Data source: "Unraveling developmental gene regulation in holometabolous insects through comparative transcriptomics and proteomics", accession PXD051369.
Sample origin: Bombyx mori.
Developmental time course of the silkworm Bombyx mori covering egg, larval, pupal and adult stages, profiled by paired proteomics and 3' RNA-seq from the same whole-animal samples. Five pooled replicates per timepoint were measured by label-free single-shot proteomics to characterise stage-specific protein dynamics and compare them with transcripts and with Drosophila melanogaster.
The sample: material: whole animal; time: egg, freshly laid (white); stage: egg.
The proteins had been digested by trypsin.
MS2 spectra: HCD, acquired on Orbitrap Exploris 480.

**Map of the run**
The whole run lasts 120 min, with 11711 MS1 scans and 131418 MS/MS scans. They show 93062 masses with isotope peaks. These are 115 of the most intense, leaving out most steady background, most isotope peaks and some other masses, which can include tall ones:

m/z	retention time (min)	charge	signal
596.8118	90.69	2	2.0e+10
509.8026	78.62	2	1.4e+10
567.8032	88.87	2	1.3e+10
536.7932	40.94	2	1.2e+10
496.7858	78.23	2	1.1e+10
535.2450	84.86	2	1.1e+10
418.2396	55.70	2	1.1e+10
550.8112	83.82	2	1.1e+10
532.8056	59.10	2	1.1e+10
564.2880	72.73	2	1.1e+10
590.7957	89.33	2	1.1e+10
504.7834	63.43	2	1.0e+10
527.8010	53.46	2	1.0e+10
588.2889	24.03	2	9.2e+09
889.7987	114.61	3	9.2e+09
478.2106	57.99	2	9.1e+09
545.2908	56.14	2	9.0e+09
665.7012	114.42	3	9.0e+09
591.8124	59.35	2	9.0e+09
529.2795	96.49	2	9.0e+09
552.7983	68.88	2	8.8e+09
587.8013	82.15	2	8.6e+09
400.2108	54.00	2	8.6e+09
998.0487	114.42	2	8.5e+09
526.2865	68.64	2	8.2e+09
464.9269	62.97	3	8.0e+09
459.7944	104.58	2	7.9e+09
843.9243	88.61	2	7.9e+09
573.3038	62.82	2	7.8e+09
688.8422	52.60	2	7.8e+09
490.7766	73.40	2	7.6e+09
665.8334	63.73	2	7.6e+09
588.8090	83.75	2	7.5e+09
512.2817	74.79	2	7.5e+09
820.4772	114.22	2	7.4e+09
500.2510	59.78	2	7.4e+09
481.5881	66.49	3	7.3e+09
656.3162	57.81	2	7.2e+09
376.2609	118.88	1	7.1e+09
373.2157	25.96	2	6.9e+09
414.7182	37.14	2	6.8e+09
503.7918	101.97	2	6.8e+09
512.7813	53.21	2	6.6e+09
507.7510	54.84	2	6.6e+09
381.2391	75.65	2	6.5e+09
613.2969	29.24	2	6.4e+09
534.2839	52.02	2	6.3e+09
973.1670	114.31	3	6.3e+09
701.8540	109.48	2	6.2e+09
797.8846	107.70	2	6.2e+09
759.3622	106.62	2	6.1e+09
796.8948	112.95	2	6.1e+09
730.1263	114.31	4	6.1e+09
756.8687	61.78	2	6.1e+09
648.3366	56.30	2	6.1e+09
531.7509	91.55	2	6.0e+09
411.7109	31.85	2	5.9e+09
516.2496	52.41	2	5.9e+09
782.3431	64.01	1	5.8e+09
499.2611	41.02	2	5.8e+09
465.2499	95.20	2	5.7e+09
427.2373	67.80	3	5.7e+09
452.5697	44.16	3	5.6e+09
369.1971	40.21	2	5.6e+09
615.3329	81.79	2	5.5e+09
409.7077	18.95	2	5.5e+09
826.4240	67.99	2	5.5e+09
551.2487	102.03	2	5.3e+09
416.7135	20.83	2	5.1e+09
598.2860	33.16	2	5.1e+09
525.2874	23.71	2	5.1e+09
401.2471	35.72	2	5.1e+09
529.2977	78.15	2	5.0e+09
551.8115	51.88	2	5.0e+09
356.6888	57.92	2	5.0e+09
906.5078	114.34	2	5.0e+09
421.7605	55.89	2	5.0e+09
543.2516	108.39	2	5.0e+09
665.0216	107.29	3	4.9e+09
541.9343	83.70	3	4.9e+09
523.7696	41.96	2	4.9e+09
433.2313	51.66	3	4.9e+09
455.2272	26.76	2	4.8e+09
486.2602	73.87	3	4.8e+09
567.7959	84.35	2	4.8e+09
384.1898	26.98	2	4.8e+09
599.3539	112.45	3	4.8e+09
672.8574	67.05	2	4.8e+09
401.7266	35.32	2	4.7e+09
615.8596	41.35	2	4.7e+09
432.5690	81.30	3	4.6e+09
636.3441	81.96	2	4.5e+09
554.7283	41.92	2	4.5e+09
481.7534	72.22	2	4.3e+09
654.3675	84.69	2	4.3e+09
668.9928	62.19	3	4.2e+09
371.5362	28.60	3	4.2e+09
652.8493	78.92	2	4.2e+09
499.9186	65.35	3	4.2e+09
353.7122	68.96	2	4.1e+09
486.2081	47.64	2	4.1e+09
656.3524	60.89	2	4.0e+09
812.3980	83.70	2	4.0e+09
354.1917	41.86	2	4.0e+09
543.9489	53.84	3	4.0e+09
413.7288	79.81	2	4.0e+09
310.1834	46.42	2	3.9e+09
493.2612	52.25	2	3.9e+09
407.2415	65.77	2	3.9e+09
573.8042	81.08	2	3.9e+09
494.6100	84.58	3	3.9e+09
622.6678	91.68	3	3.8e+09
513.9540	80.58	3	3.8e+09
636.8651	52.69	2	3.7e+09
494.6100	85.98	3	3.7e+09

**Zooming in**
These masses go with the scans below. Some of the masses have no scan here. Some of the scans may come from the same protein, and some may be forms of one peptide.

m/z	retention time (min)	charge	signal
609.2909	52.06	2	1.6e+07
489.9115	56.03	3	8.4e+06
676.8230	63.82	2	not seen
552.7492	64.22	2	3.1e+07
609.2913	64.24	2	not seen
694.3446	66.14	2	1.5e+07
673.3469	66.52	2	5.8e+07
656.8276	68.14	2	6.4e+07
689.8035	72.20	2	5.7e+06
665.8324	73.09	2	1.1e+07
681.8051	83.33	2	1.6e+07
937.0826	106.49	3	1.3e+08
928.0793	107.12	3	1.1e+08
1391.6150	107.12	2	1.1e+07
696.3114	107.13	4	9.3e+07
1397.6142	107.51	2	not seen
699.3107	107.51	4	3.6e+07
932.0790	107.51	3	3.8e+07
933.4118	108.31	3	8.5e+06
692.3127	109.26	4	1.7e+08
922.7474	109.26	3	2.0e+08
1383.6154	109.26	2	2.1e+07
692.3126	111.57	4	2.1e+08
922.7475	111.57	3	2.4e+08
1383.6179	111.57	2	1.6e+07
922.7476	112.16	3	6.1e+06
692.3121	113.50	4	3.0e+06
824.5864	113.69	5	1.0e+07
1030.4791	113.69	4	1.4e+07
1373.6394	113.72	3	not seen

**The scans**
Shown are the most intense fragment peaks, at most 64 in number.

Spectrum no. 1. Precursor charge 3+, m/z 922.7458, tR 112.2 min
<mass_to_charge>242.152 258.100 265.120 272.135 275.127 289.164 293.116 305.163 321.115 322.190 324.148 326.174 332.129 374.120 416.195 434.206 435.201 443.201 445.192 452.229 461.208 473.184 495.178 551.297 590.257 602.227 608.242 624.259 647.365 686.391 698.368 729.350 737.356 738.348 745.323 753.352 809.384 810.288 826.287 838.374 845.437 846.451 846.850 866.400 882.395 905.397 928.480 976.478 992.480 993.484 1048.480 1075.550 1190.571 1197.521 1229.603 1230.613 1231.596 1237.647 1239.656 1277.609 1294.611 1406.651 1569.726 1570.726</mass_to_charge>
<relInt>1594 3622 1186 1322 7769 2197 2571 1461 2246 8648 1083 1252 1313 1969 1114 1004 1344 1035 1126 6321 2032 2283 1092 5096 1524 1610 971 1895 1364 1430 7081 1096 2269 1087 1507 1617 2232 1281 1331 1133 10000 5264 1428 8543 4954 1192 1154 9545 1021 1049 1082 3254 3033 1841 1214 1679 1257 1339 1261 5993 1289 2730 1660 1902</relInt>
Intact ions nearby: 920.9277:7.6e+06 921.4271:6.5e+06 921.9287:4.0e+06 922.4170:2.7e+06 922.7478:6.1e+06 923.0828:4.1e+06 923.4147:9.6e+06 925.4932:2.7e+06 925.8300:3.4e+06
Labelled peaks:
289.16	y2 +NR
452.23	y3 +Y
551.30	y4 +V
698.37	y5 +F
845.44	y6 +F
976.48	y7 +M
1075.55	y8 +V
1190.57	y9 +D
1277.61	y10 +S
1406.65	y11 +E
1569.73	y12 +Y
275.13	b2 +HH
461.21	b3 +W
737.36	b5 +YL
866.40	b6 +E
1197.52	b9 +PSM(+15.99)
745.32	b11^2+ +YE
272.14	y2-NH3
435.20	y3-NH3
443.20	b3-H2O
590.26	b9-H2O^2+
265.12	int. YE-CO
293.12	int. YE
324.15	int. HW
332.13	int. PSM(+15.99)
495.18	int. YESD
1570.73	y12 isotope
Peptide: HHWYLEPSM(+15.99)YESDVMFFVYNR
Estimated confidence: near certain, 99%
Source protein: Low molecular mass lipoprotein PBMHP-6 (P09334)

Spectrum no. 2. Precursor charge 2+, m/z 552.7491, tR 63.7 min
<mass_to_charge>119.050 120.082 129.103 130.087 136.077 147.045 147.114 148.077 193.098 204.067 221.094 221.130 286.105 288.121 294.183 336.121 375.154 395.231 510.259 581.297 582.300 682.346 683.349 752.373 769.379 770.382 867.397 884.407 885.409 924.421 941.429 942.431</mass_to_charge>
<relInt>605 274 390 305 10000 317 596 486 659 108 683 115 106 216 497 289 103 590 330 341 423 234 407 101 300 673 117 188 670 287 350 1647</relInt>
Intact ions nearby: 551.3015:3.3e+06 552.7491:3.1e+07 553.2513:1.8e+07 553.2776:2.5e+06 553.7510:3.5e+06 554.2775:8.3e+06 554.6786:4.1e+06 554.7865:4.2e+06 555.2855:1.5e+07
Labelled peaks:
147.11	y1 +K
294.18	y2 +F
395.23	y3 +T
510.26	y4 +D
581.30	y5 +A
682.35	y6 +T
769.38	y7 +S
884.41	y8 +D
941.43	y9 +G
221.09	b2 +YG
336.12	b3 +D
129.10	y1-H2O
130.09	y1-NH3
193.10	a2
288.12	int. TAD
375.15	int. DSTA
120.08	Imm-F
136.08	Imm-Y
Peptide: YGDSTADTFK
Estimated confidence: near certain, 99%
Source protein: Low molecular mass lipoprotein PBMHP-6 (P09334)

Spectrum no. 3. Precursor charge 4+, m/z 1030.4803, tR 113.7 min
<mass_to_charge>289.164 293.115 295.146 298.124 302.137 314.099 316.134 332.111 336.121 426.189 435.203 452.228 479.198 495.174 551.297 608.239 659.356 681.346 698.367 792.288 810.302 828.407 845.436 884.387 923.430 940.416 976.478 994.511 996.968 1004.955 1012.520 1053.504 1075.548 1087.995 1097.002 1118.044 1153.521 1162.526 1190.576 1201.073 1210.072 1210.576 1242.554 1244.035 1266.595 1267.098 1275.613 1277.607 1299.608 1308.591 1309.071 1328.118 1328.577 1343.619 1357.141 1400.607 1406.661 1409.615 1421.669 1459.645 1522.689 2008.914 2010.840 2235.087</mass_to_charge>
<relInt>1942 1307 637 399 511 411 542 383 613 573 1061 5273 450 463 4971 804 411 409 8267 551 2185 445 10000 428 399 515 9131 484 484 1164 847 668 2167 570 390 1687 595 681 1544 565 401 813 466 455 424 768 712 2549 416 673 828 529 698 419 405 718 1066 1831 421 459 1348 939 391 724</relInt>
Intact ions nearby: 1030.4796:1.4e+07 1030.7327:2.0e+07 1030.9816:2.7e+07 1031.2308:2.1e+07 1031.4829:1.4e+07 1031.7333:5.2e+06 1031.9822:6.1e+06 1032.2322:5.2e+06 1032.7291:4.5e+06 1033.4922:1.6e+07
Labelled peaks:
289.16	y2 +NR
452.23	y3 +Y
551.30	y4 +V
698.37	y5 +F
845.44	y6 +F
976.48	y7 +M
1075.55	y8 +V
1190.58	y9 +D
1277.61	y10 +S
1406.66	y11 +E
996.97	b16^2+
1053.50	b17^2+ +L
2235.09	b18 +E
1118.04	b18^2+
1210.07	b20^2+ +PS
1275.61	b21^2+ +M
1357.14	b22^2+ +Y
1421.67	b23^2+ +E
1522.69	b25^2+ +SD
435.20	y3-NH3
681.35	y5-NH3
828.41	y6-NH3
1459.65	y22-NH3^2+
1201.07	b20-H2O^2+
1266.60	b21-H2O^2+
1267.10	b21-NH3^2+
293.12	int. YE
295.15	int. FF
298.12	int. PSM-H2O
302.14	int. SDV
314.10	int. ESD-H2O
316.13	int. PSM
332.11	int. ESD
336.12	int. YGD
426.19	int. MFF
479.20	int. PSMY
495.17	int. YESD
608.24	int. PSMYE
1210.58	b20^2+ isotope
Peptide: IIYGDSTADTFK(+57.02)HHWYLEPSMYESDVMFFVYNR
Estimated confidence: long shot, 15%
Other possibilities: IIYGDSTADTFKH(+57.02)HWYLEPSMYESDVMFFVYNR - long shot, 10%; IIYGDSTADTFKHH(+57.02)WYLEPSMYESDVMFFVYNR - long shot, 10%; none of these - likely, 65%
The fragments leave the site open.
Source protein: Low molecular mass lipoprotein PBMHP-6 (P09334), if the peptide is right

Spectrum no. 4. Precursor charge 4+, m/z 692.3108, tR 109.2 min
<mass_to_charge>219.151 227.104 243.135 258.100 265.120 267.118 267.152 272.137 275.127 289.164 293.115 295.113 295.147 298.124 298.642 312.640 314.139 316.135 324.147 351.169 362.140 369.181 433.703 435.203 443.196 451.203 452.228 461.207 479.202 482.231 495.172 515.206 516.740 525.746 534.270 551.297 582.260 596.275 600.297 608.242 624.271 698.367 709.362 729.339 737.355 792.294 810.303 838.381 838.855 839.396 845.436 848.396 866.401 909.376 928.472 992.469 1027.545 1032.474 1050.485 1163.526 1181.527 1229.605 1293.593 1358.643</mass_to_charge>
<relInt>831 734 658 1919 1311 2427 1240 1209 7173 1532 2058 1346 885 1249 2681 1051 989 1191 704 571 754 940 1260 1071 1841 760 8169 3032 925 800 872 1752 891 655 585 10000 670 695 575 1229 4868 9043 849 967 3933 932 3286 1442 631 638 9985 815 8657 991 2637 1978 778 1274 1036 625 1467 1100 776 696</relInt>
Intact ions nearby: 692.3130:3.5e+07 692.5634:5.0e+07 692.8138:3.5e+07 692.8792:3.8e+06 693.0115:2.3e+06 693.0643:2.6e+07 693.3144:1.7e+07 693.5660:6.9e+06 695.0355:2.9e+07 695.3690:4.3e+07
Same neutral mass as scan 1, at another charge, but 3 min earlier. A modification may sit on another residue here, which would move the fragments between the two sites. Recurring here: scan 1's b3, b5, b6, y2, y3, y4, y5 and y6.
Labelled peaks:
289.16	y2 +NR
452.23	y3 +Y
551.30	y4 +V
698.37	y5 +F
845.44	y6 +F
992.47	y7 +M(+15.99)
1293.59	y10 +SDV
275.13	b2 +HH
461.21	b3 +W
624.27	b4 +Y
312.64	b4^2+
737.36	b5 +L
369.18	b5^2+
866.40	b6 +E
433.70	b6^2+
482.23	b7^2+ +P
1050.49	b8 +S
525.75	b8^2+
1181.53	b9 +M
272.14	y2-NH3
435.20	y3-NH3
534.27	y4-NH3
928.47	y7-CH4SO
1027.55	y8-CH4SO
1229.61	y10-CH4SO
1358.64	y11-CH4SO
443.20	b3-H2O
848.40	b6-H2O
1032.47	b8-H2O
516.74	b8-H2O^2+
1163.53	b9-H2O
582.26	b9-H2O^2+
596.28	a4
709.36	a5
227.10	int. EP
243.14	int. LE
265.12	int. YE-CO
267.12	int. MY-CO
267.15	int. FF-CO
293.12	int. YE
295.11	int. MY
295.15	int. FF
298.12	int. PSM-H2O
314.14	int. EPS
316.14	int. PSM
324.15	int. HW
362.14	int. DVM(+15.99)
479.20	int. PSMY
495.17	int. YESD
600.30	int. HWYL
608.24	int. PSMYE
Peptide: HHWYLEPSMYESDVM(+15.99)FFVYNR
Estimated confidence: near certain, 99%
Source protein: Low molecular mass lipoprotein PBMHP-6 (P09334)

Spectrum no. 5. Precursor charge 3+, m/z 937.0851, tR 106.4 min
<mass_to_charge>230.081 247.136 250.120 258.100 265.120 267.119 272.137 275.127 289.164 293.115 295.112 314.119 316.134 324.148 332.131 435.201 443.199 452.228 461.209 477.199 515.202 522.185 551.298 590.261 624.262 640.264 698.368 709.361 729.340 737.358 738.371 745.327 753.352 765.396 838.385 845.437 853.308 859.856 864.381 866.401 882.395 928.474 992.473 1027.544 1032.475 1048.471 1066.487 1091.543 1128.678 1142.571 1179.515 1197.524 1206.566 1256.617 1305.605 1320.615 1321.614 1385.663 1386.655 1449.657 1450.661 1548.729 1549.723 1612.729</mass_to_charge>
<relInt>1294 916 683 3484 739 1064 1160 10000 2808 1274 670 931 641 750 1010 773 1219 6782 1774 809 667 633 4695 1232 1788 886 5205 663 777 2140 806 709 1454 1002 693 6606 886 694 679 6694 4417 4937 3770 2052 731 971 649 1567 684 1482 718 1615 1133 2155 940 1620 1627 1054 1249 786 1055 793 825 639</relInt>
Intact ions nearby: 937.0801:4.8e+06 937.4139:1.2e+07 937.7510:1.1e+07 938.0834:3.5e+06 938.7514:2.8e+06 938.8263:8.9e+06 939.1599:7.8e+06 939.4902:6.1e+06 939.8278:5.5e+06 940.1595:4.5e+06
Labelled peaks: no assignments
Peptide: unknown

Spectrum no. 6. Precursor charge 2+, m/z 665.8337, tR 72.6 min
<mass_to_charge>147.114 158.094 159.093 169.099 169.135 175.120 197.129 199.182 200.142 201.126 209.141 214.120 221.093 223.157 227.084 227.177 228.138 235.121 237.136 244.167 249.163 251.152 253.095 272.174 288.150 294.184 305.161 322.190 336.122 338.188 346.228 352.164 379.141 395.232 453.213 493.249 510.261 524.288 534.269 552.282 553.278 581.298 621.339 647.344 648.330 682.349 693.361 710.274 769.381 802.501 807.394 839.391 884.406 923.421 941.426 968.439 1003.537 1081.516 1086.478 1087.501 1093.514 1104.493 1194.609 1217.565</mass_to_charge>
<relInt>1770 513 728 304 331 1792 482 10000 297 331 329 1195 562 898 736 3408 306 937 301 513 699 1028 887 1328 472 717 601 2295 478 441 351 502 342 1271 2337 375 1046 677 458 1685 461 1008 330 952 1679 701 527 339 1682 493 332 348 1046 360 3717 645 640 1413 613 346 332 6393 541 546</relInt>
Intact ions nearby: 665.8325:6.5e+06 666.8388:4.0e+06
Compared with scan 2, the neutral mass is about 226.17 Da heavier. Recurring here: scan 2's y2, y3, y4, y5, y6, y7, y8 and y9.
Labelled peaks:
147.11	y1 +K
294.18	y2 +F
395.23	y3 +T
510.26	y4 +D
581.30	y5 +A
682.35	y6 +T
769.38	y7 +S
884.41	y8 +D
941.43	y9 +G
1104.49	y10 +Y
1217.57	y11 +I
227.18	b2 +II
923.42	y9-H2O
1086.48	y10-H2O
199.18	a2
221.09	int. YG
336.12	int. YGD
Peptide: IIYGDSTADTFK
Estimated confidence: near certain, 99%
Source protein: Low molecular mass lipoprotein PBMHP-6 (P09334)

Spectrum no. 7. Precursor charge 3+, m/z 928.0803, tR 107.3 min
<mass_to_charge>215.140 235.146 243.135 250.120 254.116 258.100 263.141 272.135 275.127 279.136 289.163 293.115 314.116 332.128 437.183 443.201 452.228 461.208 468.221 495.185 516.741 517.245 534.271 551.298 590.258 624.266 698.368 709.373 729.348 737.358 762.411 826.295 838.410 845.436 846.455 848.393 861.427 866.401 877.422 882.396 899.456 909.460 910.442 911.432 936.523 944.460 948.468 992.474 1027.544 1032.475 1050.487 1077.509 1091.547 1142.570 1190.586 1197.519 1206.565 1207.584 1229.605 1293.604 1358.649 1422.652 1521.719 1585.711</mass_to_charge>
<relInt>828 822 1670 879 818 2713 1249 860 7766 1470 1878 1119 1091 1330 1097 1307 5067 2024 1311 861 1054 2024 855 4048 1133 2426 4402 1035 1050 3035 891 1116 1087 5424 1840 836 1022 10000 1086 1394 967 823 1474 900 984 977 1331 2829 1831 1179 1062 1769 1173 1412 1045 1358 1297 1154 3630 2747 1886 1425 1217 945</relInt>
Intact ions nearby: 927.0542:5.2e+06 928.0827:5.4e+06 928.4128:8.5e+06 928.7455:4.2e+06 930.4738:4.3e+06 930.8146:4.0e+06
Relative to scan 1, this peptide measures about 16.00 Da heavier. The peaks in common include scan 1's b5, b6, b9, y2, y3, y4, y5 and y6. Shifted by that mass: that scan's y7 to 992.47, y8 to 1091.55, y9 to 1206.57, y10 to 1293.60, y11 to 1422.65.
Labelled peaks:
289.16	y2 +NR
452.23	y3 +Y
551.30	y4 +V
698.37	y5 +F
845.44	y6 +F
992.47	y7 +M(+15.99)
1091.55	y8 +V
1206.57	y9 +D
1293.60	y10 +S
1422.65	y11 +E
1585.71	y12 +Y
882.40	y20^3+
275.13	b2 +HH
461.21	b3 +W
624.27	b4 +Y
737.36	b5 +L
866.40	b6 +E
1050.49	b8 +PS
1197.52	b9 +M(+15.99)
272.14	y2-NH3
534.27	y4-NH3
1027.54	y8-CH4SO
1142.57	y9-CH4SO
1229.61	y10-CH4SO
1358.65	y11-CH4SO
1521.72	y12-CH4SO
443.20	b3-H2O
848.39	b6-H2O
1032.48	b8-H2O
516.74	b8-H2O^2+
590.26	b9-H2O^2+
838.41	a6
215.14	int. LE-CO
235.15	int. VY-CO
243.14	int. LE
263.14	int. VY
293.12	int. YE
332.13	int. PSM(+15.99)
Peptide: HHWYLEPSM(+15.99)YESDVM(+15.99)FFVYNR
Estimated confidence: near certain, 99%
Source protein: Low molecular mass lipoprotein PBMHP-6 (P09334)

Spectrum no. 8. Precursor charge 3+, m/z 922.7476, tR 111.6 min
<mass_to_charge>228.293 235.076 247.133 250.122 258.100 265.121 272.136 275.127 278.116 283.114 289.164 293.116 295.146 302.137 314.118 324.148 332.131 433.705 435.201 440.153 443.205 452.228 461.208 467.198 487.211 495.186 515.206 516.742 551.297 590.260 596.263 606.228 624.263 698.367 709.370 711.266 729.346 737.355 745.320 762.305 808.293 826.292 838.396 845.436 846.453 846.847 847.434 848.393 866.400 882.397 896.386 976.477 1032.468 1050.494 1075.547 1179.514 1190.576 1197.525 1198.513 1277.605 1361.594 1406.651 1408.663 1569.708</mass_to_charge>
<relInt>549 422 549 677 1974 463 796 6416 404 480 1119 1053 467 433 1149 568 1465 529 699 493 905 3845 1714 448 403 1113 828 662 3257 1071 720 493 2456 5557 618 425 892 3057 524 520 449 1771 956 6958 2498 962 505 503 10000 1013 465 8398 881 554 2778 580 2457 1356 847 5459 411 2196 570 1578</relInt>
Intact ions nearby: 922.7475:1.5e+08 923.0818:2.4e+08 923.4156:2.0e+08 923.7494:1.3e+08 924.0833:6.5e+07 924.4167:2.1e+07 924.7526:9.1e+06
Same precursor as scan 1. Recurring here: scan 1's y5, y6, y7, y8, y9, y10, y11 and y12.
Labelled peaks:
289.16	y2 +NR
452.23	y3 +Y
551.30	y4 +V
698.37	y5 +F
845.44	y6 +F
976.48	y7 +M
1075.55	y8 +V
1190.58	y9 +D
1277.61	y10 +S
1406.65	y11 +E
1569.71	y12 +Y
275.13	b2 +HH
461.21	b3 +W
737.36	b5 +YL
866.40	b6 +E
433.71	b6^2+
1050.49	b8 +PS
1197.53	b9 +M(+15.99)
745.32	b11^2+ +YE
272.14	y2-NH3
435.20	y3-NH3
848.39	b6-H2O
1032.47	b8-H2O
516.74	b8-H2O^2+
1179.51	b9-H2O
590.26	b9-H2O^2+
247.13	a2
235.08	int. SM(+15.99)
250.12	int. YN-CO
265.12	int. YE-CO
278.12	int. YN
293.12	int. YE
295.15	int. FF
302.14	int. SDV
314.12	int. PSM(+15.99)-H2O
324.15	int. HW
332.13	int. PSM(+15.99)
440.15	int. M(+15.99)YE
487.21	int. HWY
711.27	int. PSM(+15.99)YES
Peptide: HHWYLEPSM(+15.99)YESDVMFFVYNR
Estimated confidence: near certain, 99%
Source protein: Low molecular mass lipoprotein PBMHP-6 (P09334)

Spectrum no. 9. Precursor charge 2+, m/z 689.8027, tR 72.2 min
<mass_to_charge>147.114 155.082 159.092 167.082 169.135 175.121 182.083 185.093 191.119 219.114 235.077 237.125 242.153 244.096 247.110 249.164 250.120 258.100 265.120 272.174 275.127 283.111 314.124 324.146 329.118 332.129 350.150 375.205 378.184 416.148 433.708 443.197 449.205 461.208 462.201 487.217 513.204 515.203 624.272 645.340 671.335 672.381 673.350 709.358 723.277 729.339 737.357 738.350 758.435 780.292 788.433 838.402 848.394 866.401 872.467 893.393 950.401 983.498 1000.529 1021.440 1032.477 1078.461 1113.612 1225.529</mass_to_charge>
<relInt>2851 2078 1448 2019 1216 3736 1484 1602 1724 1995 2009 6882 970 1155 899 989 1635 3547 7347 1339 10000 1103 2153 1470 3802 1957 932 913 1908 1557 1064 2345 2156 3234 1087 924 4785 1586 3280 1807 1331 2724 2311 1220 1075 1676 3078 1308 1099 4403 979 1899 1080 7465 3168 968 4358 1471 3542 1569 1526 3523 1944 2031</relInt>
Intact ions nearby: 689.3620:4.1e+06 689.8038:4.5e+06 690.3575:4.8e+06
Relative to scan 4, this peptide measures about 1387.62 Da lighter. Shared peaks include scan 4's b2, b3, b4, b5, b6 and b6^2+.
Labelled peaks:
182.08	y1 +Y
329.12	y2 +M(+15.99)
416.15	y3 +S
513.20	y4 +P
275.13	b2 +HH
461.21	b3 +W
624.27	b4 +Y
737.36	b5 +L
866.40	b6 +E
433.71	b6^2+
265.12	y2-CH4SO
449.21	y4-CH4SO
443.20	b3-H2O
848.39	b6-H2O
1032.48	b8-H2O
709.36	a5
838.40	a6
332.13	int. PSM(+15.99)
159.09	Imm-W
Peptide: HHWYLEPSM(+15.99)Y
Estimated confidence: near certain, 99%
Source protein: Low molecular mass lipoprotein PBMHP-6 (P09334)

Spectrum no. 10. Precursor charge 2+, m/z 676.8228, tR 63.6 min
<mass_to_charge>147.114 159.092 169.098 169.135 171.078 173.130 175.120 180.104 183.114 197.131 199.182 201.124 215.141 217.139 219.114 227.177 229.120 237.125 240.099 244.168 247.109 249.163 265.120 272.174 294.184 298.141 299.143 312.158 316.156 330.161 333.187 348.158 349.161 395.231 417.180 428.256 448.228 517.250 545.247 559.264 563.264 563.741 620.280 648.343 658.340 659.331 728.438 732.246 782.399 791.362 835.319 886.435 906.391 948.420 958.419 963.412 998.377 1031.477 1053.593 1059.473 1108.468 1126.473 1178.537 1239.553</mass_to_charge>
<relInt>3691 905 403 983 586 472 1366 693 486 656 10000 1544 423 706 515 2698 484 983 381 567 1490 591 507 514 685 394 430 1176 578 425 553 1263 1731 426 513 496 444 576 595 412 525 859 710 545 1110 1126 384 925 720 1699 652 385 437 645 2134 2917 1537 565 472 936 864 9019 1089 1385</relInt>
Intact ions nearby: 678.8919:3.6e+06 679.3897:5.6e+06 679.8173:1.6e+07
Relative to scan 6, this peptide measures about 21.98 Da heavier. The peaks in common include that scan's b2, y1, y2 and y3. Shifted by that mass: that scan's y7 to 791.36, y8 to 906.39, y9 to 963.41, y10 to 1126.47, y11 to 1239.55.
Labelled peaks:
147.11	y1 +K
294.18	y2 +F
395.23	y3 +T
791.36	y7
906.39	y8 +D
963.41	y9 +G
1126.47	y10 +Y
563.74	y10^2+
1239.55	y11 +I
620.28	y11^2+
227.18	b2 +II
958.42	b9
1059.47	b10 +T
1108.47	y10-H2O
199.18	a2
1031.48	a10
Peptide: IIYGDSTADTFK, carrying a sodium ion in place of a proton (+21.982 Da) at an undetermined site
Estimated confidence: very likely, 90%
Source protein: Low molecular mass lipoprotein PBMHP-6 (P09334)

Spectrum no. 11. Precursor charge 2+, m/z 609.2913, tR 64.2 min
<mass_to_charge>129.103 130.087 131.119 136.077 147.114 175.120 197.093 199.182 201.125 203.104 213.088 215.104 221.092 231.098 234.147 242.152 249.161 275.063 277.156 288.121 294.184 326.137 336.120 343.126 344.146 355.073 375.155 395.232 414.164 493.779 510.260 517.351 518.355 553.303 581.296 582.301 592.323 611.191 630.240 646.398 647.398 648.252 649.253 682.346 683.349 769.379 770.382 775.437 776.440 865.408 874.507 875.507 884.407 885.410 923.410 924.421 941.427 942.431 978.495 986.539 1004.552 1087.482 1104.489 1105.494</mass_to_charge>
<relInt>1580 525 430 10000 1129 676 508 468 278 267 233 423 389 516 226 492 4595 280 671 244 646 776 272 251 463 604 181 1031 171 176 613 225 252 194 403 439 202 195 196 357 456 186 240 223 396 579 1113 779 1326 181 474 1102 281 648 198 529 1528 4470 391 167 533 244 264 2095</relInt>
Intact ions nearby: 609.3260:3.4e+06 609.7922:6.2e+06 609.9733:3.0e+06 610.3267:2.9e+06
Relative to scan 2, this peptide measures about 113.08 Da heavier. Shared peaks include scan 2's y2, y3, y4, y5, y6, y7, y8 and y9.
Labelled peaks:
147.11	y1 +K
294.18	y2 +F
395.23	y3 +T
510.26	y4 +D
581.30	y5 +A
682.35	y6 +T
769.38	y7 +S
884.41	y8 +D
941.43	y9 +G
1104.49	y10 +Y
277.16	b2 +IY
129.10	y1-H2O
130.09	y1-NH3
923.41	y9-H2O
249.16	a2
221.09	int. YG
288.12	int. TAD
336.12	int. YGD
375.16	int. DSTA
136.08	Imm-Y
Peptide: IYGDSTADTFK
Estimated confidence: near certain, 99%
Source protein: Low molecular mass lipoprotein PBMHP-6 (P09334)

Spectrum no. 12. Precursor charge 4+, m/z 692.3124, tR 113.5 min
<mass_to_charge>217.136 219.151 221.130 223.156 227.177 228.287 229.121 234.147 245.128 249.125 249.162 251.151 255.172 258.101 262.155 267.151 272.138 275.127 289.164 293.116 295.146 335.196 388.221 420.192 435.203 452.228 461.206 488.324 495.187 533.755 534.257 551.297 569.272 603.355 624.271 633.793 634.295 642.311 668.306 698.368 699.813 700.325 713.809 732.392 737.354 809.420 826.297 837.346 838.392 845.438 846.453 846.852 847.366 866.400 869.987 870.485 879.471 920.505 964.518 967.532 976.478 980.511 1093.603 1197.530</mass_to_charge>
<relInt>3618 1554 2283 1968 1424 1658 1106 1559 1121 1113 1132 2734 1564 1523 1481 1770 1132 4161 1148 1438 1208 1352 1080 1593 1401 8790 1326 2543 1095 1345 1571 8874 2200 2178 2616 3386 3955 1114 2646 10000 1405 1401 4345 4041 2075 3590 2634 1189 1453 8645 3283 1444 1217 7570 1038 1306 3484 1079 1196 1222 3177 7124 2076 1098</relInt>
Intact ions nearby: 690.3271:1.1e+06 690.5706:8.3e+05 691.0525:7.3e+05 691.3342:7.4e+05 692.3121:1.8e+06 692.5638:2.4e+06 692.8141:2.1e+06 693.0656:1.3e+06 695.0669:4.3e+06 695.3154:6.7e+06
Same neutral mass as scan 8, at another charge, but 2 min later. Shared peaks include scan 8's b6, b9, y2, y3, y4, y5, y6 and y7.
Labelled peaks:
289.16	y2 +NR
452.23	y3 +Y
551.30	y4 +V
698.37	y5 +F
845.44	y6 +F
976.48	y7 +M
275.13	b2 +HH
461.21	b3 +W
624.27	b4 +Y
737.35	b5 +L
866.40	b6 +E
1197.53	b9 +PSM(+15.99)
272.14	y2-NH3
435.20	y3-NH3
837.35	b13-H2O^2+
Peptide: HHWYLEPSM(+15.99)YESDVMFFVYNR
Estimated confidence: near certain, 98%
Source protein: Low molecular mass lipoprotein PBMHP-6 (P09334)

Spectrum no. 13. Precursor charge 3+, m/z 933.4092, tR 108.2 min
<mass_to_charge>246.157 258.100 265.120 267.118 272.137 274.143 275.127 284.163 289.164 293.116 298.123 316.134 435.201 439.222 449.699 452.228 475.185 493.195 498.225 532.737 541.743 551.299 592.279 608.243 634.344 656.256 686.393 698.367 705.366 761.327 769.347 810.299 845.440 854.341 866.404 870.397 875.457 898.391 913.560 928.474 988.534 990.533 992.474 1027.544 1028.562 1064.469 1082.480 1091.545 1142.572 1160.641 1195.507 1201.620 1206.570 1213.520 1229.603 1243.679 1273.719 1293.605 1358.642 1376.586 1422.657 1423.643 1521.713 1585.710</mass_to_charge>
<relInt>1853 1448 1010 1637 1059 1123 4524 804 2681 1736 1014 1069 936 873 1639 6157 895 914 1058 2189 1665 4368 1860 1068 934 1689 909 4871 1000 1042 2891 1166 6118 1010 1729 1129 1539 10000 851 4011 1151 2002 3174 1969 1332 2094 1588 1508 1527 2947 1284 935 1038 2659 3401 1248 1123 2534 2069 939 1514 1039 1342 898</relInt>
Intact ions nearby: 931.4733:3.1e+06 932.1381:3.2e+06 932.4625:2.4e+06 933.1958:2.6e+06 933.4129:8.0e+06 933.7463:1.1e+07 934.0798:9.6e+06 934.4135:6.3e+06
Compared with scan 7, this peptide measures about 15.99 Da heavier. Recurring here: that scan's y5, y6, y7, y8, y9, y10, y11 and y12. Moved by the same mass: that scan's b9 to 1213.52.
Labelled peaks:
289.16	y2 +NR
452.23	y3 +Y
551.30	y4 +V
698.37	y5 +F
845.44	y6 +F
992.47	y7 +M(+15.99)
1091.55	y8 +V
1206.57	y9 +D
1293.61	y10 +S
1422.66	y11 +E
1585.71	y12 +Y
275.13	b2 +HH
493.20	b3 +W(+31.99)
656.26	b4 +Y
769.35	b5 +L
898.39	b6 +E
449.70	b6^2+
498.23	b7^2+ +P
1082.48	b8 +S
541.74	b8^2+
1213.52	b9 +M
1376.59	b10 +Y
854.34	b13^2+ +ESD
272.14	y2-NH3
435.20	y3-NH3
928.47	y7-CH4SO
1027.54	y8-CH4SO
1142.57	y9-CH4SO
1229.60	y10-CH4SO
1358.64	y11-CH4SO
1521.71	y12-CH4SO
475.19	b3-H2O
1064.47	b8-H2O
532.74	b8-H2O^2+
1195.51	b9-H2O
870.40	a6
265.12	int. YE-CO
293.12	int. YE
298.12	int. PSM-H2O
316.13	int. PSM
608.24	int. PSMYE
Peptide: HHW(+31.99)YLEPSMYESDVM(+15.99)FFVYNR
Estimated confidence: very likely, 90%
Source protein: Low molecular mass lipoprotein PBMHP-6 (P09334)

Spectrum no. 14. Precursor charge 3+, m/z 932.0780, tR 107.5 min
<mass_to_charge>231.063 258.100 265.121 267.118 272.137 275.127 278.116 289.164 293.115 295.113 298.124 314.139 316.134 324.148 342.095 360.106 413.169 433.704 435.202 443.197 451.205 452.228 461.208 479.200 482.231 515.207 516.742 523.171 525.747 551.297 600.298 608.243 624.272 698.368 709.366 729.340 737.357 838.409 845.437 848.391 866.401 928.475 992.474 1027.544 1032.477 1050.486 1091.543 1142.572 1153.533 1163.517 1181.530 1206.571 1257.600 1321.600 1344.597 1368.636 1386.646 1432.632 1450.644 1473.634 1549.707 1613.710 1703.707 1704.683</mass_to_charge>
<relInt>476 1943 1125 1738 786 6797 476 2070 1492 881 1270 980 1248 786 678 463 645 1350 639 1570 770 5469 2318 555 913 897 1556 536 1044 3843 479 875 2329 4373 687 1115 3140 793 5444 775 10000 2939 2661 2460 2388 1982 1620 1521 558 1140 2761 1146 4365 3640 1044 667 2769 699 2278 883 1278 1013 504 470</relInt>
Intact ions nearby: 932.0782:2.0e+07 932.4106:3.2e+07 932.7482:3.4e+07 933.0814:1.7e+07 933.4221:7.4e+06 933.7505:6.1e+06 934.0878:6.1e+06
Against scan 7, the neutral mass is about 11.99 Da heavier. Shared peaks include that scan's y2, y3, y4, y5, y6, y7, y8 and y9.
Labelled peaks:
289.16	y2 +NR
452.23	y3 +Y
551.30	y4 +V
698.37	y5 +F
845.44	y6 +F
992.47	y7 +M(+15.99)
1091.54	y8 +V
1206.57	y9 +D
1321.60	y10 +S(+27.99)
1450.64	y11 +E
1613.71	y12 +Y
275.13	b2 +HH
461.21	b3 +W
624.27	b4 +Y
737.36	b5 +L
866.40	b6 +E
433.70	b6^2+
482.23	b7^2+ +P
1050.49	b8 +S
525.75	b8^2+
1181.53	b9 +M
1344.60	b10 +Y
1473.63	b11 +E
1703.71	b13 +S(+27.99)D
272.14	y2-NH3
435.20	y3-NH3
928.48	y7-CH4SO
1027.54	y8-CH4SO
1142.57	y9-CH4SO
1257.60	y10-CH4SO
1386.65	y11-CH4SO
1432.63	y11-H2O
1549.71	y12-CH4SO
443.20	b3-H2O
848.39	b6-H2O
1032.48	b8-H2O
516.74	b8-H2O^2+
1163.52	b9-H2O
709.37	a5
838.41	a6
1153.53	a9
231.06	int. S(+27.99)D
265.12	int. YE-CO
267.12	int. MY-CO
278.12	int. YN
293.12	int. YE
295.11	int. MY
298.12	int. PSM-H2O
314.14	int. EPS
316.13	int. PSM
324.15	int. HW
342.10	int. ES(+27.99)D-H2O
360.11	int. ES(+27.99)D
479.20	int. PSMY
523.17	int. YES(+27.99)D
600.30	int. HWYL
608.24	int. PSMYE
Peptide: HHWYLEPSMYES(+27.99)DVM(+15.99)FFVYNR
Estimated confidence: very likely, 90%
Source protein: Low molecular mass lipoprotein PBMHP-6 (P09334)

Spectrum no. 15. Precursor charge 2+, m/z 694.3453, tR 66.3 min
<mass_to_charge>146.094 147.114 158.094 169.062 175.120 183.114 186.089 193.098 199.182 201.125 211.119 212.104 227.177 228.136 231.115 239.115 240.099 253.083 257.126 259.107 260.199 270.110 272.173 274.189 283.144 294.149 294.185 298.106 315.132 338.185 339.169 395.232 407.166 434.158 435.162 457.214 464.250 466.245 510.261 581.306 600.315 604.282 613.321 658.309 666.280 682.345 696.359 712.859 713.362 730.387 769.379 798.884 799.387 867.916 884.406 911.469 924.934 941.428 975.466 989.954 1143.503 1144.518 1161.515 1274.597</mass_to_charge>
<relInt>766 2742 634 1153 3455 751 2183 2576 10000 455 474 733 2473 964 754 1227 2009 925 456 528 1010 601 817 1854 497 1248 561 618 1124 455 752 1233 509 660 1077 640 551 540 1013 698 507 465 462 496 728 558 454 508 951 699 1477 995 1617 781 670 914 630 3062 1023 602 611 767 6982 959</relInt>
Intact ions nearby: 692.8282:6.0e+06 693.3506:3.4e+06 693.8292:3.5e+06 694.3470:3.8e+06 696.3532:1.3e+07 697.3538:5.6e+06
Labelled peaks:
147.11	y1 +K
294.19	y2 +F
395.23	y3 +T
510.26	y4 +D
682.35	y6 +TA
769.38	y7 +S
941.43	y8 +D(+57.02)
1161.52	y10 +YG
1274.60	y11 +I
227.18	b2 +II
1143.50	y10-H2O
199.18	a2
Peptide: IIYGD(+57.02)STADTFK
Estimated confidence: long shot, 30%
Other possibilities: none of these - likely, 70%
Source protein: Low molecular mass lipoprotein PBMHP-6 (P09334), if the peptide is right

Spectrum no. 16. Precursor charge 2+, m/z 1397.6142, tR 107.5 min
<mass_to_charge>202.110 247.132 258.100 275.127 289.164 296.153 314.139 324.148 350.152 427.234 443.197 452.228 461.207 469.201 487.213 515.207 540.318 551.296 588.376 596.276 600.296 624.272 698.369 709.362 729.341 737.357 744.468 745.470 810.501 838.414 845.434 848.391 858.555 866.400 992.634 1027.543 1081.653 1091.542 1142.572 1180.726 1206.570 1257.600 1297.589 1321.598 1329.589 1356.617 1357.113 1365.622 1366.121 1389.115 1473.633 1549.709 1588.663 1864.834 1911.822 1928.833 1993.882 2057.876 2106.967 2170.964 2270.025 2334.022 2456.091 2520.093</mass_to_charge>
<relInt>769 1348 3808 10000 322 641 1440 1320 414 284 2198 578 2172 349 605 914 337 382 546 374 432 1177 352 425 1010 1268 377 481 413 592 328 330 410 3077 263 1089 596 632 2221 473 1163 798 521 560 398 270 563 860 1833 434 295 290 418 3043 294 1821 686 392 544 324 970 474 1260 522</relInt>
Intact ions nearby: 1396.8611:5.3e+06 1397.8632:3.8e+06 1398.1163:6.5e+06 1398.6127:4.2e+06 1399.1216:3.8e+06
The same neutral mass as scan 14, in a different charge state and at about the same time. Shared peaks include that scan's y2, y3, y4, y5, y6, y8, y9 and y10.
Labelled peaks:
289.16	y2 +NR
452.23	y3 +Y
551.30	y4 +V
698.37	y5 +F
845.43	y6 +F
1091.54	y8 +VM(+15.99)
1206.57	y9 +D
1321.60	y10 +S(+27.99)
1928.83	y15
2057.88	y16 +E
2170.96	y17 +L
2334.02	y18 +Y
2520.09	y19 +W
275.13	b2 +HH
461.21	b3 +W
624.27	b4 +Y
737.36	b5 +L
866.40	b6 +E
1473.63	b11
1588.66	b12 +S(+27.99)
1027.54	y8-CH4SO
1142.57	y9-CH4SO
1257.60	y10-CH4SO
1549.71	y12-CH4SO
1864.83	y15-CH4SO
1911.82	y15-NH3
1993.88	y16-CH4SO
2106.97	y17-CH4SO
2270.03	y18-CH4SO
443.20	b3-H2O
848.39	b6-H2O
247.13	a2
596.28	a4
709.36	a5
1365.62	prec-CH4SO^2+
1389.12	prec-NH3^2+
296.15	int. HW-CO
314.14	int. EPS
324.15	int. HW
350.15	int. WY
487.21	int. HWY
600.30	int. HWYL
1366.12	prec-CH4SO^2+ isotope
Peptide: HHWYLEPSMYES(+27.99)DVM(+15.99)FFVYNR
Estimated confidence: very likely, 90%
Source protein: Low molecular mass lipoprotein PBMHP-6 (P09334)

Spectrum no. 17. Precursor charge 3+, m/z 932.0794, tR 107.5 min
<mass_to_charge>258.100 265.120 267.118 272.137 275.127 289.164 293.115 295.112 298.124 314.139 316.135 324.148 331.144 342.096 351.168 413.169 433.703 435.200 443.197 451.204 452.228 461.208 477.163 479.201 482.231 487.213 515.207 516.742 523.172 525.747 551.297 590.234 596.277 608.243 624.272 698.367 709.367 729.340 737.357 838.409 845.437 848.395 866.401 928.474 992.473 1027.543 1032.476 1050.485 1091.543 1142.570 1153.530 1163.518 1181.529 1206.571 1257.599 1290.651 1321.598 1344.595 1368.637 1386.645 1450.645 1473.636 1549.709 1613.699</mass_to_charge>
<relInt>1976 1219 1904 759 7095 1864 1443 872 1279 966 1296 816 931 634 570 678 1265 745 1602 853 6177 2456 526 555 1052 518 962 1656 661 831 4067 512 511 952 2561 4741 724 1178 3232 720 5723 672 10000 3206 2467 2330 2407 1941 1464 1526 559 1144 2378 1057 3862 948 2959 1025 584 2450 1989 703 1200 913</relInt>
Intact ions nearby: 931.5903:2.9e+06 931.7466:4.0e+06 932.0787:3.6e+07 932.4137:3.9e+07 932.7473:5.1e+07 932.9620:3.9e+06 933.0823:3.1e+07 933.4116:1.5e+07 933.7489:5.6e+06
The same neutral mass as scan 16, at another charge and at about the same time. Recurring here: scan 16's y2, y3, y4, y5, y6, y8, y9 and y10.
Labelled peaks:
289.16	y2 +NR
452.23	y3 +Y
551.30	y4 +V
698.37	y5 +F
845.44	y6 +F
992.47	y7 +M(+15.99)
1091.54	y8 +V
1206.57	y9 +D
1321.60	y10 +S(+27.99)
1450.65	y11 +E
1613.70	y12 +Y
275.13	b2 +HH
461.21	b3 +W
624.27	b4 +Y
737.36	b5 +L
866.40	b6 +E
433.70	b6^2+
482.23	b7^2+ +P
1050.49	b8 +S
525.75	b8^2+
1181.53	b9 +M
1344.60	b10 +Y
1473.64	b11 +E
272.14	y2-NH3
435.20	y3-NH3
928.47	y7-CH4SO
1027.54	y8-CH4SO
1142.57	y9-CH4SO
1257.60	y10-CH4SO
1386.65	y11-CH4SO
1549.71	y12-CH4SO
443.20	b3-H2O
848.40	b6-H2O
1032.48	b8-H2O
516.74	b8-H2O^2+
1163.52	b9-H2O
596.28	a4
838.41	a6
1153.53	a9
265.12	int. YE-CO
267.12	int. MY-CO
293.12	int. YE
295.11	int. MY
298.12	int. PSM-H2O
314.14	int. EPS
316.14	int. PSM
324.15	int. HW
479.20	int. PSMY
487.21	int. HWY
523.17	int. YES(+27.99)D
608.24	int. PSMYE
Peptide: HHWYLEPSMYES(+27.99)DVM(+15.99)FFVYNR
Estimated confidence: very likely, 90%
Source protein: Low molecular mass lipoprotein PBMHP-6 (P09334)

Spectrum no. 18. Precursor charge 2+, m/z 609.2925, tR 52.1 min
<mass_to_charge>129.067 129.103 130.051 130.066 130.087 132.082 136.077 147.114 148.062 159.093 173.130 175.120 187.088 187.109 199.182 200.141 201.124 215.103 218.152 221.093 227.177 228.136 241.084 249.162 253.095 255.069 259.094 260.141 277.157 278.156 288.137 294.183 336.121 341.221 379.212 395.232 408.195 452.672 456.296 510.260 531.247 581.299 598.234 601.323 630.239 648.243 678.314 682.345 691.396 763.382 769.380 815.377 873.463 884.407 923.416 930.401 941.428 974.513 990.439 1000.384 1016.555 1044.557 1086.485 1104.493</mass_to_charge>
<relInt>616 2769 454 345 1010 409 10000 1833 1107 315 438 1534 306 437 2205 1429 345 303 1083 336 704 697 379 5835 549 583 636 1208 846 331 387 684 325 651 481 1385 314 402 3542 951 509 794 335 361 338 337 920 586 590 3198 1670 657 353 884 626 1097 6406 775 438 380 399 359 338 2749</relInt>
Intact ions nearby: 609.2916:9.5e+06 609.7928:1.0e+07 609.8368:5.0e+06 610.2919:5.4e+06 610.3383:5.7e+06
Same precursor as scan 11, but 12 min earlier. Recurring here: that scan's y3, y4, y5, y6, y7, y8, y9 and y10.
Labelled peaks:
147.11	y1 +K
294.18	y2 +F
395.23	y3 +T
510.26	y4 +D
581.30	y5 +A
682.35	y6 +T
769.38	y7 +S
884.41	y8 +D
941.43	y9 +G
1104.49	y10 +Y
277.16	b2 +IY
129.10	y1-H2O
130.09	y1-NH3
923.42	y9-H2O
1086.49	y10-H2O
249.16	a2
221.09	int. YG
336.12	int. YGD
136.08	Imm-Y
Peptide: IYGDSTADTFK
Estimated confidence: near certain, 99%
Source protein: Low molecular mass lipoprotein PBMHP-6 (P09334)

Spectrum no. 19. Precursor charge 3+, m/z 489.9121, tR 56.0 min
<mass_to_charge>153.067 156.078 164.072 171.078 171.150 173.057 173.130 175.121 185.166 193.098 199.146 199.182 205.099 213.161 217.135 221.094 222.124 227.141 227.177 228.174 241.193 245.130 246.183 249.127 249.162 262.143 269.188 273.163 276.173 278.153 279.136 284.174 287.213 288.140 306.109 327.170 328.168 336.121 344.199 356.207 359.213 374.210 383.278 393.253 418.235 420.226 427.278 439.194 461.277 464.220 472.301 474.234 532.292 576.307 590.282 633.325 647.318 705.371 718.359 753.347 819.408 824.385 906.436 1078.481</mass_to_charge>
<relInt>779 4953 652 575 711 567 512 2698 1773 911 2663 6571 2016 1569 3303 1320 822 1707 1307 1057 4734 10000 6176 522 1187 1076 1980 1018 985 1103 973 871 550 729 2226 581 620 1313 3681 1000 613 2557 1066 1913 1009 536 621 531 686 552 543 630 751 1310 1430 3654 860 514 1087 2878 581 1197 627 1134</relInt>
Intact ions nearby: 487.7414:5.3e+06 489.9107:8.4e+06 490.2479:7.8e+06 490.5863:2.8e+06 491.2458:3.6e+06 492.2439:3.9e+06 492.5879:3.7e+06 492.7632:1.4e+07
Relative to scan 6, the neutral mass is about 137.06 Da heavier. Shared peaks include scan 6's b2. Shifted by that mass: that scan's y1 to 284.17 (y2 here), y3 to 532.29 (y4 here), y4 to 647.32 (y5 here), y5 to 718.36 (y6 here), y6 to 819.41 (y7 here).
Labelled peaks:
156.08	y1 +H
284.17	y2 +K
532.29	y4 +TF
647.32	y5 +D
718.36	y6 +A
819.41	y7 +T
906.44	y8 +S
1078.48	y10 +GD
227.18	b2 +II
199.18	a2
Peptide: IIYGDSTADTFKH
Estimated confidence: near certain, 99%
Source protein: Low molecular mass lipoprotein PBMHP-6 (P09334)

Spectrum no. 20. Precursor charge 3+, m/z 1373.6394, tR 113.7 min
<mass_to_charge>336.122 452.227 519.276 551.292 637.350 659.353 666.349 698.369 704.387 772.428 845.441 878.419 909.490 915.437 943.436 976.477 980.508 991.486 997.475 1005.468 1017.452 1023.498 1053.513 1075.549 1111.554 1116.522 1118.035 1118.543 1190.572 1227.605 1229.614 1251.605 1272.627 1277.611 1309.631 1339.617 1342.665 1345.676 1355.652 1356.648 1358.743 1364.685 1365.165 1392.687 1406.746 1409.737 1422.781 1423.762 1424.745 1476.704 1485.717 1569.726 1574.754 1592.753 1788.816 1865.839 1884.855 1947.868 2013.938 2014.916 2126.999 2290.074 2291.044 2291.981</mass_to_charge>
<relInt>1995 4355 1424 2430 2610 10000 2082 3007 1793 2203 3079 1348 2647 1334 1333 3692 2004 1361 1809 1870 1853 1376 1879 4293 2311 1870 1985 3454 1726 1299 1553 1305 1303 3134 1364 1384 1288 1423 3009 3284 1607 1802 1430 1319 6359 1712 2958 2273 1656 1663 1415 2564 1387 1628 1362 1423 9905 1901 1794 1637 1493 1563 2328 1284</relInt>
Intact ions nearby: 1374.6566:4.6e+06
Labelled peaks:
452.23	y3 +YNR
551.29	y4 +V
698.37	y5 +F
845.44	y6 +F
976.48	y7 +M
1075.55	y8 +V
1190.57	y9 +D
1277.61	y10 +S
1569.73	y12 +YE
1884.86	y15 +PSM
2127.00	y17 +LE
2290.07	y18 +Y
915.44	b15^2+
1053.51	b17^2+ +YL
1118.04	b18^2+ +E
336.12	int. YGD
1118.54	b18^2+ isotope
Peptide: IIYGDSTADTFK(+57.02)HHWYLEPSMYESDVMFFVYNR
Estimated confidence: long shot, 15%
Other possibilities: IIYGDSTADTFKHH(+57.02)WYLEPSMYESDVMFFVYNR - long shot, 10%; IIYGDSTADTFKH(+57.02)HWYLEPSMYESDVMFFVYNR - long shot, 10%; none of these - likely, 65%
The fragments leave the site open.
Source protein: Low molecular mass lipoprotein PBMHP-6 (P09334), if the peptide is right

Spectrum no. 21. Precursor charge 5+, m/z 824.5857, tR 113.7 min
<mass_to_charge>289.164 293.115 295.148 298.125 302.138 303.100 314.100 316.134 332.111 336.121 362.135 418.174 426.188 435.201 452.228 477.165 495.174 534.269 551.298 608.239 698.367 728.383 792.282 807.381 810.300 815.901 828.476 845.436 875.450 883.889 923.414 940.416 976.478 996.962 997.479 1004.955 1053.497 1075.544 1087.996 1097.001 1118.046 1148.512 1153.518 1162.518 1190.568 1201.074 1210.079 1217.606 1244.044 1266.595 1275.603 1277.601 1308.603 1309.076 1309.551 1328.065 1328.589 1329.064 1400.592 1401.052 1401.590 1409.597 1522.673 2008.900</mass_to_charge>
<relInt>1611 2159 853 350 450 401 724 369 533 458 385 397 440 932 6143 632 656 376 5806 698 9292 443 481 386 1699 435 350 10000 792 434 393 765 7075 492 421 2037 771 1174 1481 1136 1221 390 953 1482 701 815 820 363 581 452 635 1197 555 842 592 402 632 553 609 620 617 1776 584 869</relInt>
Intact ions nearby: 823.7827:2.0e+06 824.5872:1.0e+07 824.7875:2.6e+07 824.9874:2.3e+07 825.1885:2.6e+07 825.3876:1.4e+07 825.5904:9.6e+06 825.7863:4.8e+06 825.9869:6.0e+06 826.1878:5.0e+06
Labelled peaks:
289.16	y2 +NR
452.23	y3 +Y
551.30	y4 +V
698.37	y5 +F
845.44	y6 +F
976.48	y7 +M
1075.54	y8 +V
1190.57	y9 +D
1277.60	y10 +S
996.96	b16^2+
1118.05	b18^2+ +LE
1210.08	b20^2+ +PS
1275.60	b21^2+ +M
1522.67	b25^2+
435.20	y3-NH3
534.27	y4-NH3
1201.07	b20-H2O^2+
1266.60	b21-H2O^2+
293.12	int. YE
295.15	int. FF
298.13	int. PSM-H2O
302.14	int. SDV
314.10	int. ESD-H2O
316.13	int. PSM
332.11	int. ESD
336.12	int. YGD
426.19	int. MFF
495.17	int. YESD
608.24	int. PSMYE
Peptide: IIYGDSTADTFK(+57.02)HHWYLEPSMYESDVMFFVYNR
Estimated confidence: long shot, 10%
Other possibilities: IIYGDSTADTFKH(+57.02)HWYLEPSMYESDVMFFVYNR - long shot, 10%; IIYGDSTADTFKHH(+57.02)WYLEPSMYESDVMFFVYNR - long shot, 10%; none of these - likely, 70%
The fragments leave the site open.
Source protein: Low molecular mass lipoprotein PBMHP-6 (P09334), if the peptide is right

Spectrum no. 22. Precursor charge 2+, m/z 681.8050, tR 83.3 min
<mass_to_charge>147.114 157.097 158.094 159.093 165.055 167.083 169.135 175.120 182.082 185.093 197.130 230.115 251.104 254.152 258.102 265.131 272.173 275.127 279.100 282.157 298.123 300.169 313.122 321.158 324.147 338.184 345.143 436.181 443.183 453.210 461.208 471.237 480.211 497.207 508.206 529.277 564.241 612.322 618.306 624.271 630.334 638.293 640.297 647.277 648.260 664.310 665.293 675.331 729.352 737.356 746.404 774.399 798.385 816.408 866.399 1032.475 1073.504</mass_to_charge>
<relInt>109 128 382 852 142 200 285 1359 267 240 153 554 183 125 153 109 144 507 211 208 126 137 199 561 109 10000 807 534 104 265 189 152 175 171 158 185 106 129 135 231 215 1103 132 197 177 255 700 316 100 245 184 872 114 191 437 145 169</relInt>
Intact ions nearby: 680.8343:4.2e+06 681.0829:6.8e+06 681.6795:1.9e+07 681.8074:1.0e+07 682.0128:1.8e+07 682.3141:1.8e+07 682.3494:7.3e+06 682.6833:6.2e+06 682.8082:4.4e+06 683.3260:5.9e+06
Relative to scan 9, the neutral mass is about 16.00 Da lighter. Shared peaks include that scan's b2, b3, b4, b5, b6 and y1. Shifted by that mass: that scan's y2 to 313.12, y4 to 497.21.
Labelled peaks:
182.08	y1 +Y
313.12	y2 +M
497.21	y4 +PS
275.13	b2 +HH
461.21	b3 +W
624.27	b4 +Y
737.36	b5 +L
866.40	b6 +E
1032.48	b8-H2O
159.09	Imm-W
Peptide: HHWYLEPSMY
Estimated confidence: very likely, 90%
Source protein: Low molecular mass lipoprotein PBMHP-6 (P09334)

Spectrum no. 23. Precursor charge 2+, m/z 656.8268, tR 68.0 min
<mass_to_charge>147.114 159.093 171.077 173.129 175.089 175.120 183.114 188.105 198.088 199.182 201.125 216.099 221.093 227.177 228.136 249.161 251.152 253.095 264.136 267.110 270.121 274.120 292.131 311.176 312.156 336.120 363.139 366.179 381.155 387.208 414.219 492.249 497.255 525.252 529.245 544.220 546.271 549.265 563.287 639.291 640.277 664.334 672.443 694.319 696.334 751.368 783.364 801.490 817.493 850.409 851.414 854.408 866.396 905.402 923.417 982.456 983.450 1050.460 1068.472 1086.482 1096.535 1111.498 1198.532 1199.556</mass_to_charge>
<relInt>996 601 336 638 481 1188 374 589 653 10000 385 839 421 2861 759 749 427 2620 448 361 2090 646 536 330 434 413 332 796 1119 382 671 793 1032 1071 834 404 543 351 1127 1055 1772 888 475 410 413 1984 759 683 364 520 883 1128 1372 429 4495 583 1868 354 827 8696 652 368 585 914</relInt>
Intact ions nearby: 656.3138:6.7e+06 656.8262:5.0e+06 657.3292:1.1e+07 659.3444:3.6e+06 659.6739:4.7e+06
Compared with scan 6, the neutral mass is about 18.01 Da lighter. Shared peaks include that scan's b2 and y1. Shifted by that mass: scan 6's y4 to 492.25, y5 to 563.29, y6 to 664.33, y7 to 751.37, y8 to 866.40.
Labelled peaks:
147.11	y1 +K
492.25	y4 +D(-18.01)TF
563.29	y5 +A
664.33	y6 +T
751.37	y7 +S
866.40	y8 +D
923.42	y9 +G
1086.48	y10 +Y
1199.56	y11 +I
227.18	b2 +II
905.40	y9-H2O
1068.47	y10-H2O
199.18	a2
221.09	int. YG
336.12	int. YGD
Peptide: IIYGDSTAD(-18.01)TFK
Estimated confidence: toss-up, 50%
Other possibilities: IIYGDSTADT(-18.01)FK - long shot, 35%
The fragments leave the site open.
Source protein: Low molecular mass lipoprotein PBMHP-6 (P09334)

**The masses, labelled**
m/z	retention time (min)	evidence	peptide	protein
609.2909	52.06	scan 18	IYGDSTADTFK	Low molecular mass lipoprotein PBMHP-6 (P09334)
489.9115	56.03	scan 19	IIYGDSTADTFKH	Low molecular mass lipoprotein PBMHP-6 (P09334)
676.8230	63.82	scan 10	IIYGDSTADTFK with a sodium ion in place of a proton (+21.982 Da); the site is not settled	Low molecular mass lipoprotein PBMHP-6 (P09334)
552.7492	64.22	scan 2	YGDSTADTFK	Low molecular mass lipoprotein PBMHP-6 (P09334)
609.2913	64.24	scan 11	IYGDSTADTFK	Low molecular mass lipoprotein PBMHP-6 (P09334)
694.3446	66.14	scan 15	IIYGD(+57.02)STADTFK (only a guess)	Low molecular mass lipoprotein PBMHP-6 (P09334), if the peptide is right
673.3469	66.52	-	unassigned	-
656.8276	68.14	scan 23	IIYGDSTAD(-18.01)TFK (site uncertain)	Low molecular mass lipoprotein PBMHP-6 (P09334)
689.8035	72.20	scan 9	HHWYLEPSM(+15.99)Y	Low molecular mass lipoprotein PBMHP-6 (P09334)
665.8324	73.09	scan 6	IIYGDSTADTFK	Low molecular mass lipoprotein PBMHP-6 (P09334)
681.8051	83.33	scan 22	HHWYLEPSMY	Low molecular mass lipoprotein PBMHP-6 (P09334)
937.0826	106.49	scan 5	unassigned	-
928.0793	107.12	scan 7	HHWYLEPSM(+15.99)YESDVM(+15.99)FFVYNR	Low molecular mass lipoprotein PBMHP-6 (P09334)
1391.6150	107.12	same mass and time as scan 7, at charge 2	HHWYLEPSM(+15.99)YESDVM(+15.99)FFVYNR	Low molecular mass lipoprotein PBMHP-6 (P09334)
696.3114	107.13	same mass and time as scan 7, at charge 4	HHWYLEPSM(+15.99)YESDVM(+15.99)FFVYNR	Low molecular mass lipoprotein PBMHP-6 (P09334)
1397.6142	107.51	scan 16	HHWYLEPSMYES(+27.99)DVM(+15.99)FFVYNR	Low molecular mass lipoprotein PBMHP-6 (P09334)
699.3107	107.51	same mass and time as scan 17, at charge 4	HHWYLEPSMYES(+27.99)DVM(+15.99)FFVYNR	Low molecular mass lipoprotein PBMHP-6 (P09334)
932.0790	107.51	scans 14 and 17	HHWYLEPSMYES(+27.99)DVM(+15.99)FFVYNR	Low molecular mass lipoprotein PBMHP-6 (P09334)
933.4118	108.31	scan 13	HHW(+31.99)YLEPSMYESDVM(+15.99)FFVYNR	Low molecular mass lipoprotein PBMHP-6 (P09334)
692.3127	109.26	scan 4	HHWYLEPSMYESDVM(+15.99)FFVYNR	Low molecular mass lipoprotein PBMHP-6 (P09334)
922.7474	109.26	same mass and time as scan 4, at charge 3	HHWYLEPSMYESDVM(+15.99)FFVYNR	Low molecular mass lipoprotein PBMHP-6 (P09334)
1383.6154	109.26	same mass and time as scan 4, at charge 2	HHWYLEPSMYESDVM(+15.99)FFVYNR	Low molecular mass lipoprotein PBMHP-6 (P09334)
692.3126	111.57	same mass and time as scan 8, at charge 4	HHWYLEPSM(+15.99)YESDVMFFVYNR	Low molecular mass lipoprotein PBMHP-6 (P09334)
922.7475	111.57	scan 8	HHWYLEPSM(+15.99)YESDVMFFVYNR	Low molecular mass lipoprotein PBMHP-6 (P09334)
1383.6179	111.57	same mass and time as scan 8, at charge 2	HHWYLEPSM(+15.99)YESDVMFFVYNR	Low molecular mass lipoprotein PBMHP-6 (P09334)
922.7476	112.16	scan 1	HHWYLEPSM(+15.99)YESDVMFFVYNR	Low molecular mass lipoprotein PBMHP-6 (P09334)
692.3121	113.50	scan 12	HHWYLEPSM(+15.99)YESDVMFFVYNR	Low molecular mass lipoprotein PBMHP-6 (P09334)
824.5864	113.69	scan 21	IIYGDSTADTFK(+57.02)HHWYLEPSMYESDVMFFVYNR (only a guess)	Low molecular mass lipoprotein PBMHP-6 (P09334), if the peptide is right
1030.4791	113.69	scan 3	IIYGDSTADTFK(+57.02)HHWYLEPSMYESDVMFFVYNR (only a guess)	Low molecular mass lipoprotein PBMHP-6 (P09334), if the peptide is right
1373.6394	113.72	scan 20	IIYGDSTADTFK(+57.02)HHWYLEPSMYESDVMFFVYNR (only a guess)	Low molecular mass lipoprotein PBMHP-6 (P09334), if the peptide is right

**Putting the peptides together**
- Scans 1, 2, 4, 6, 7, 8, 9, 10, 11, 12, 13, 14, 16, 17, 18, 19, 22 and 23: 6 peptides of Low molecular mass lipoprotein PBMHP-6 (P09334). These scans cover residues 183-215 of its 256 residues. Scans 3, 15, 20 and 21 may belong here too.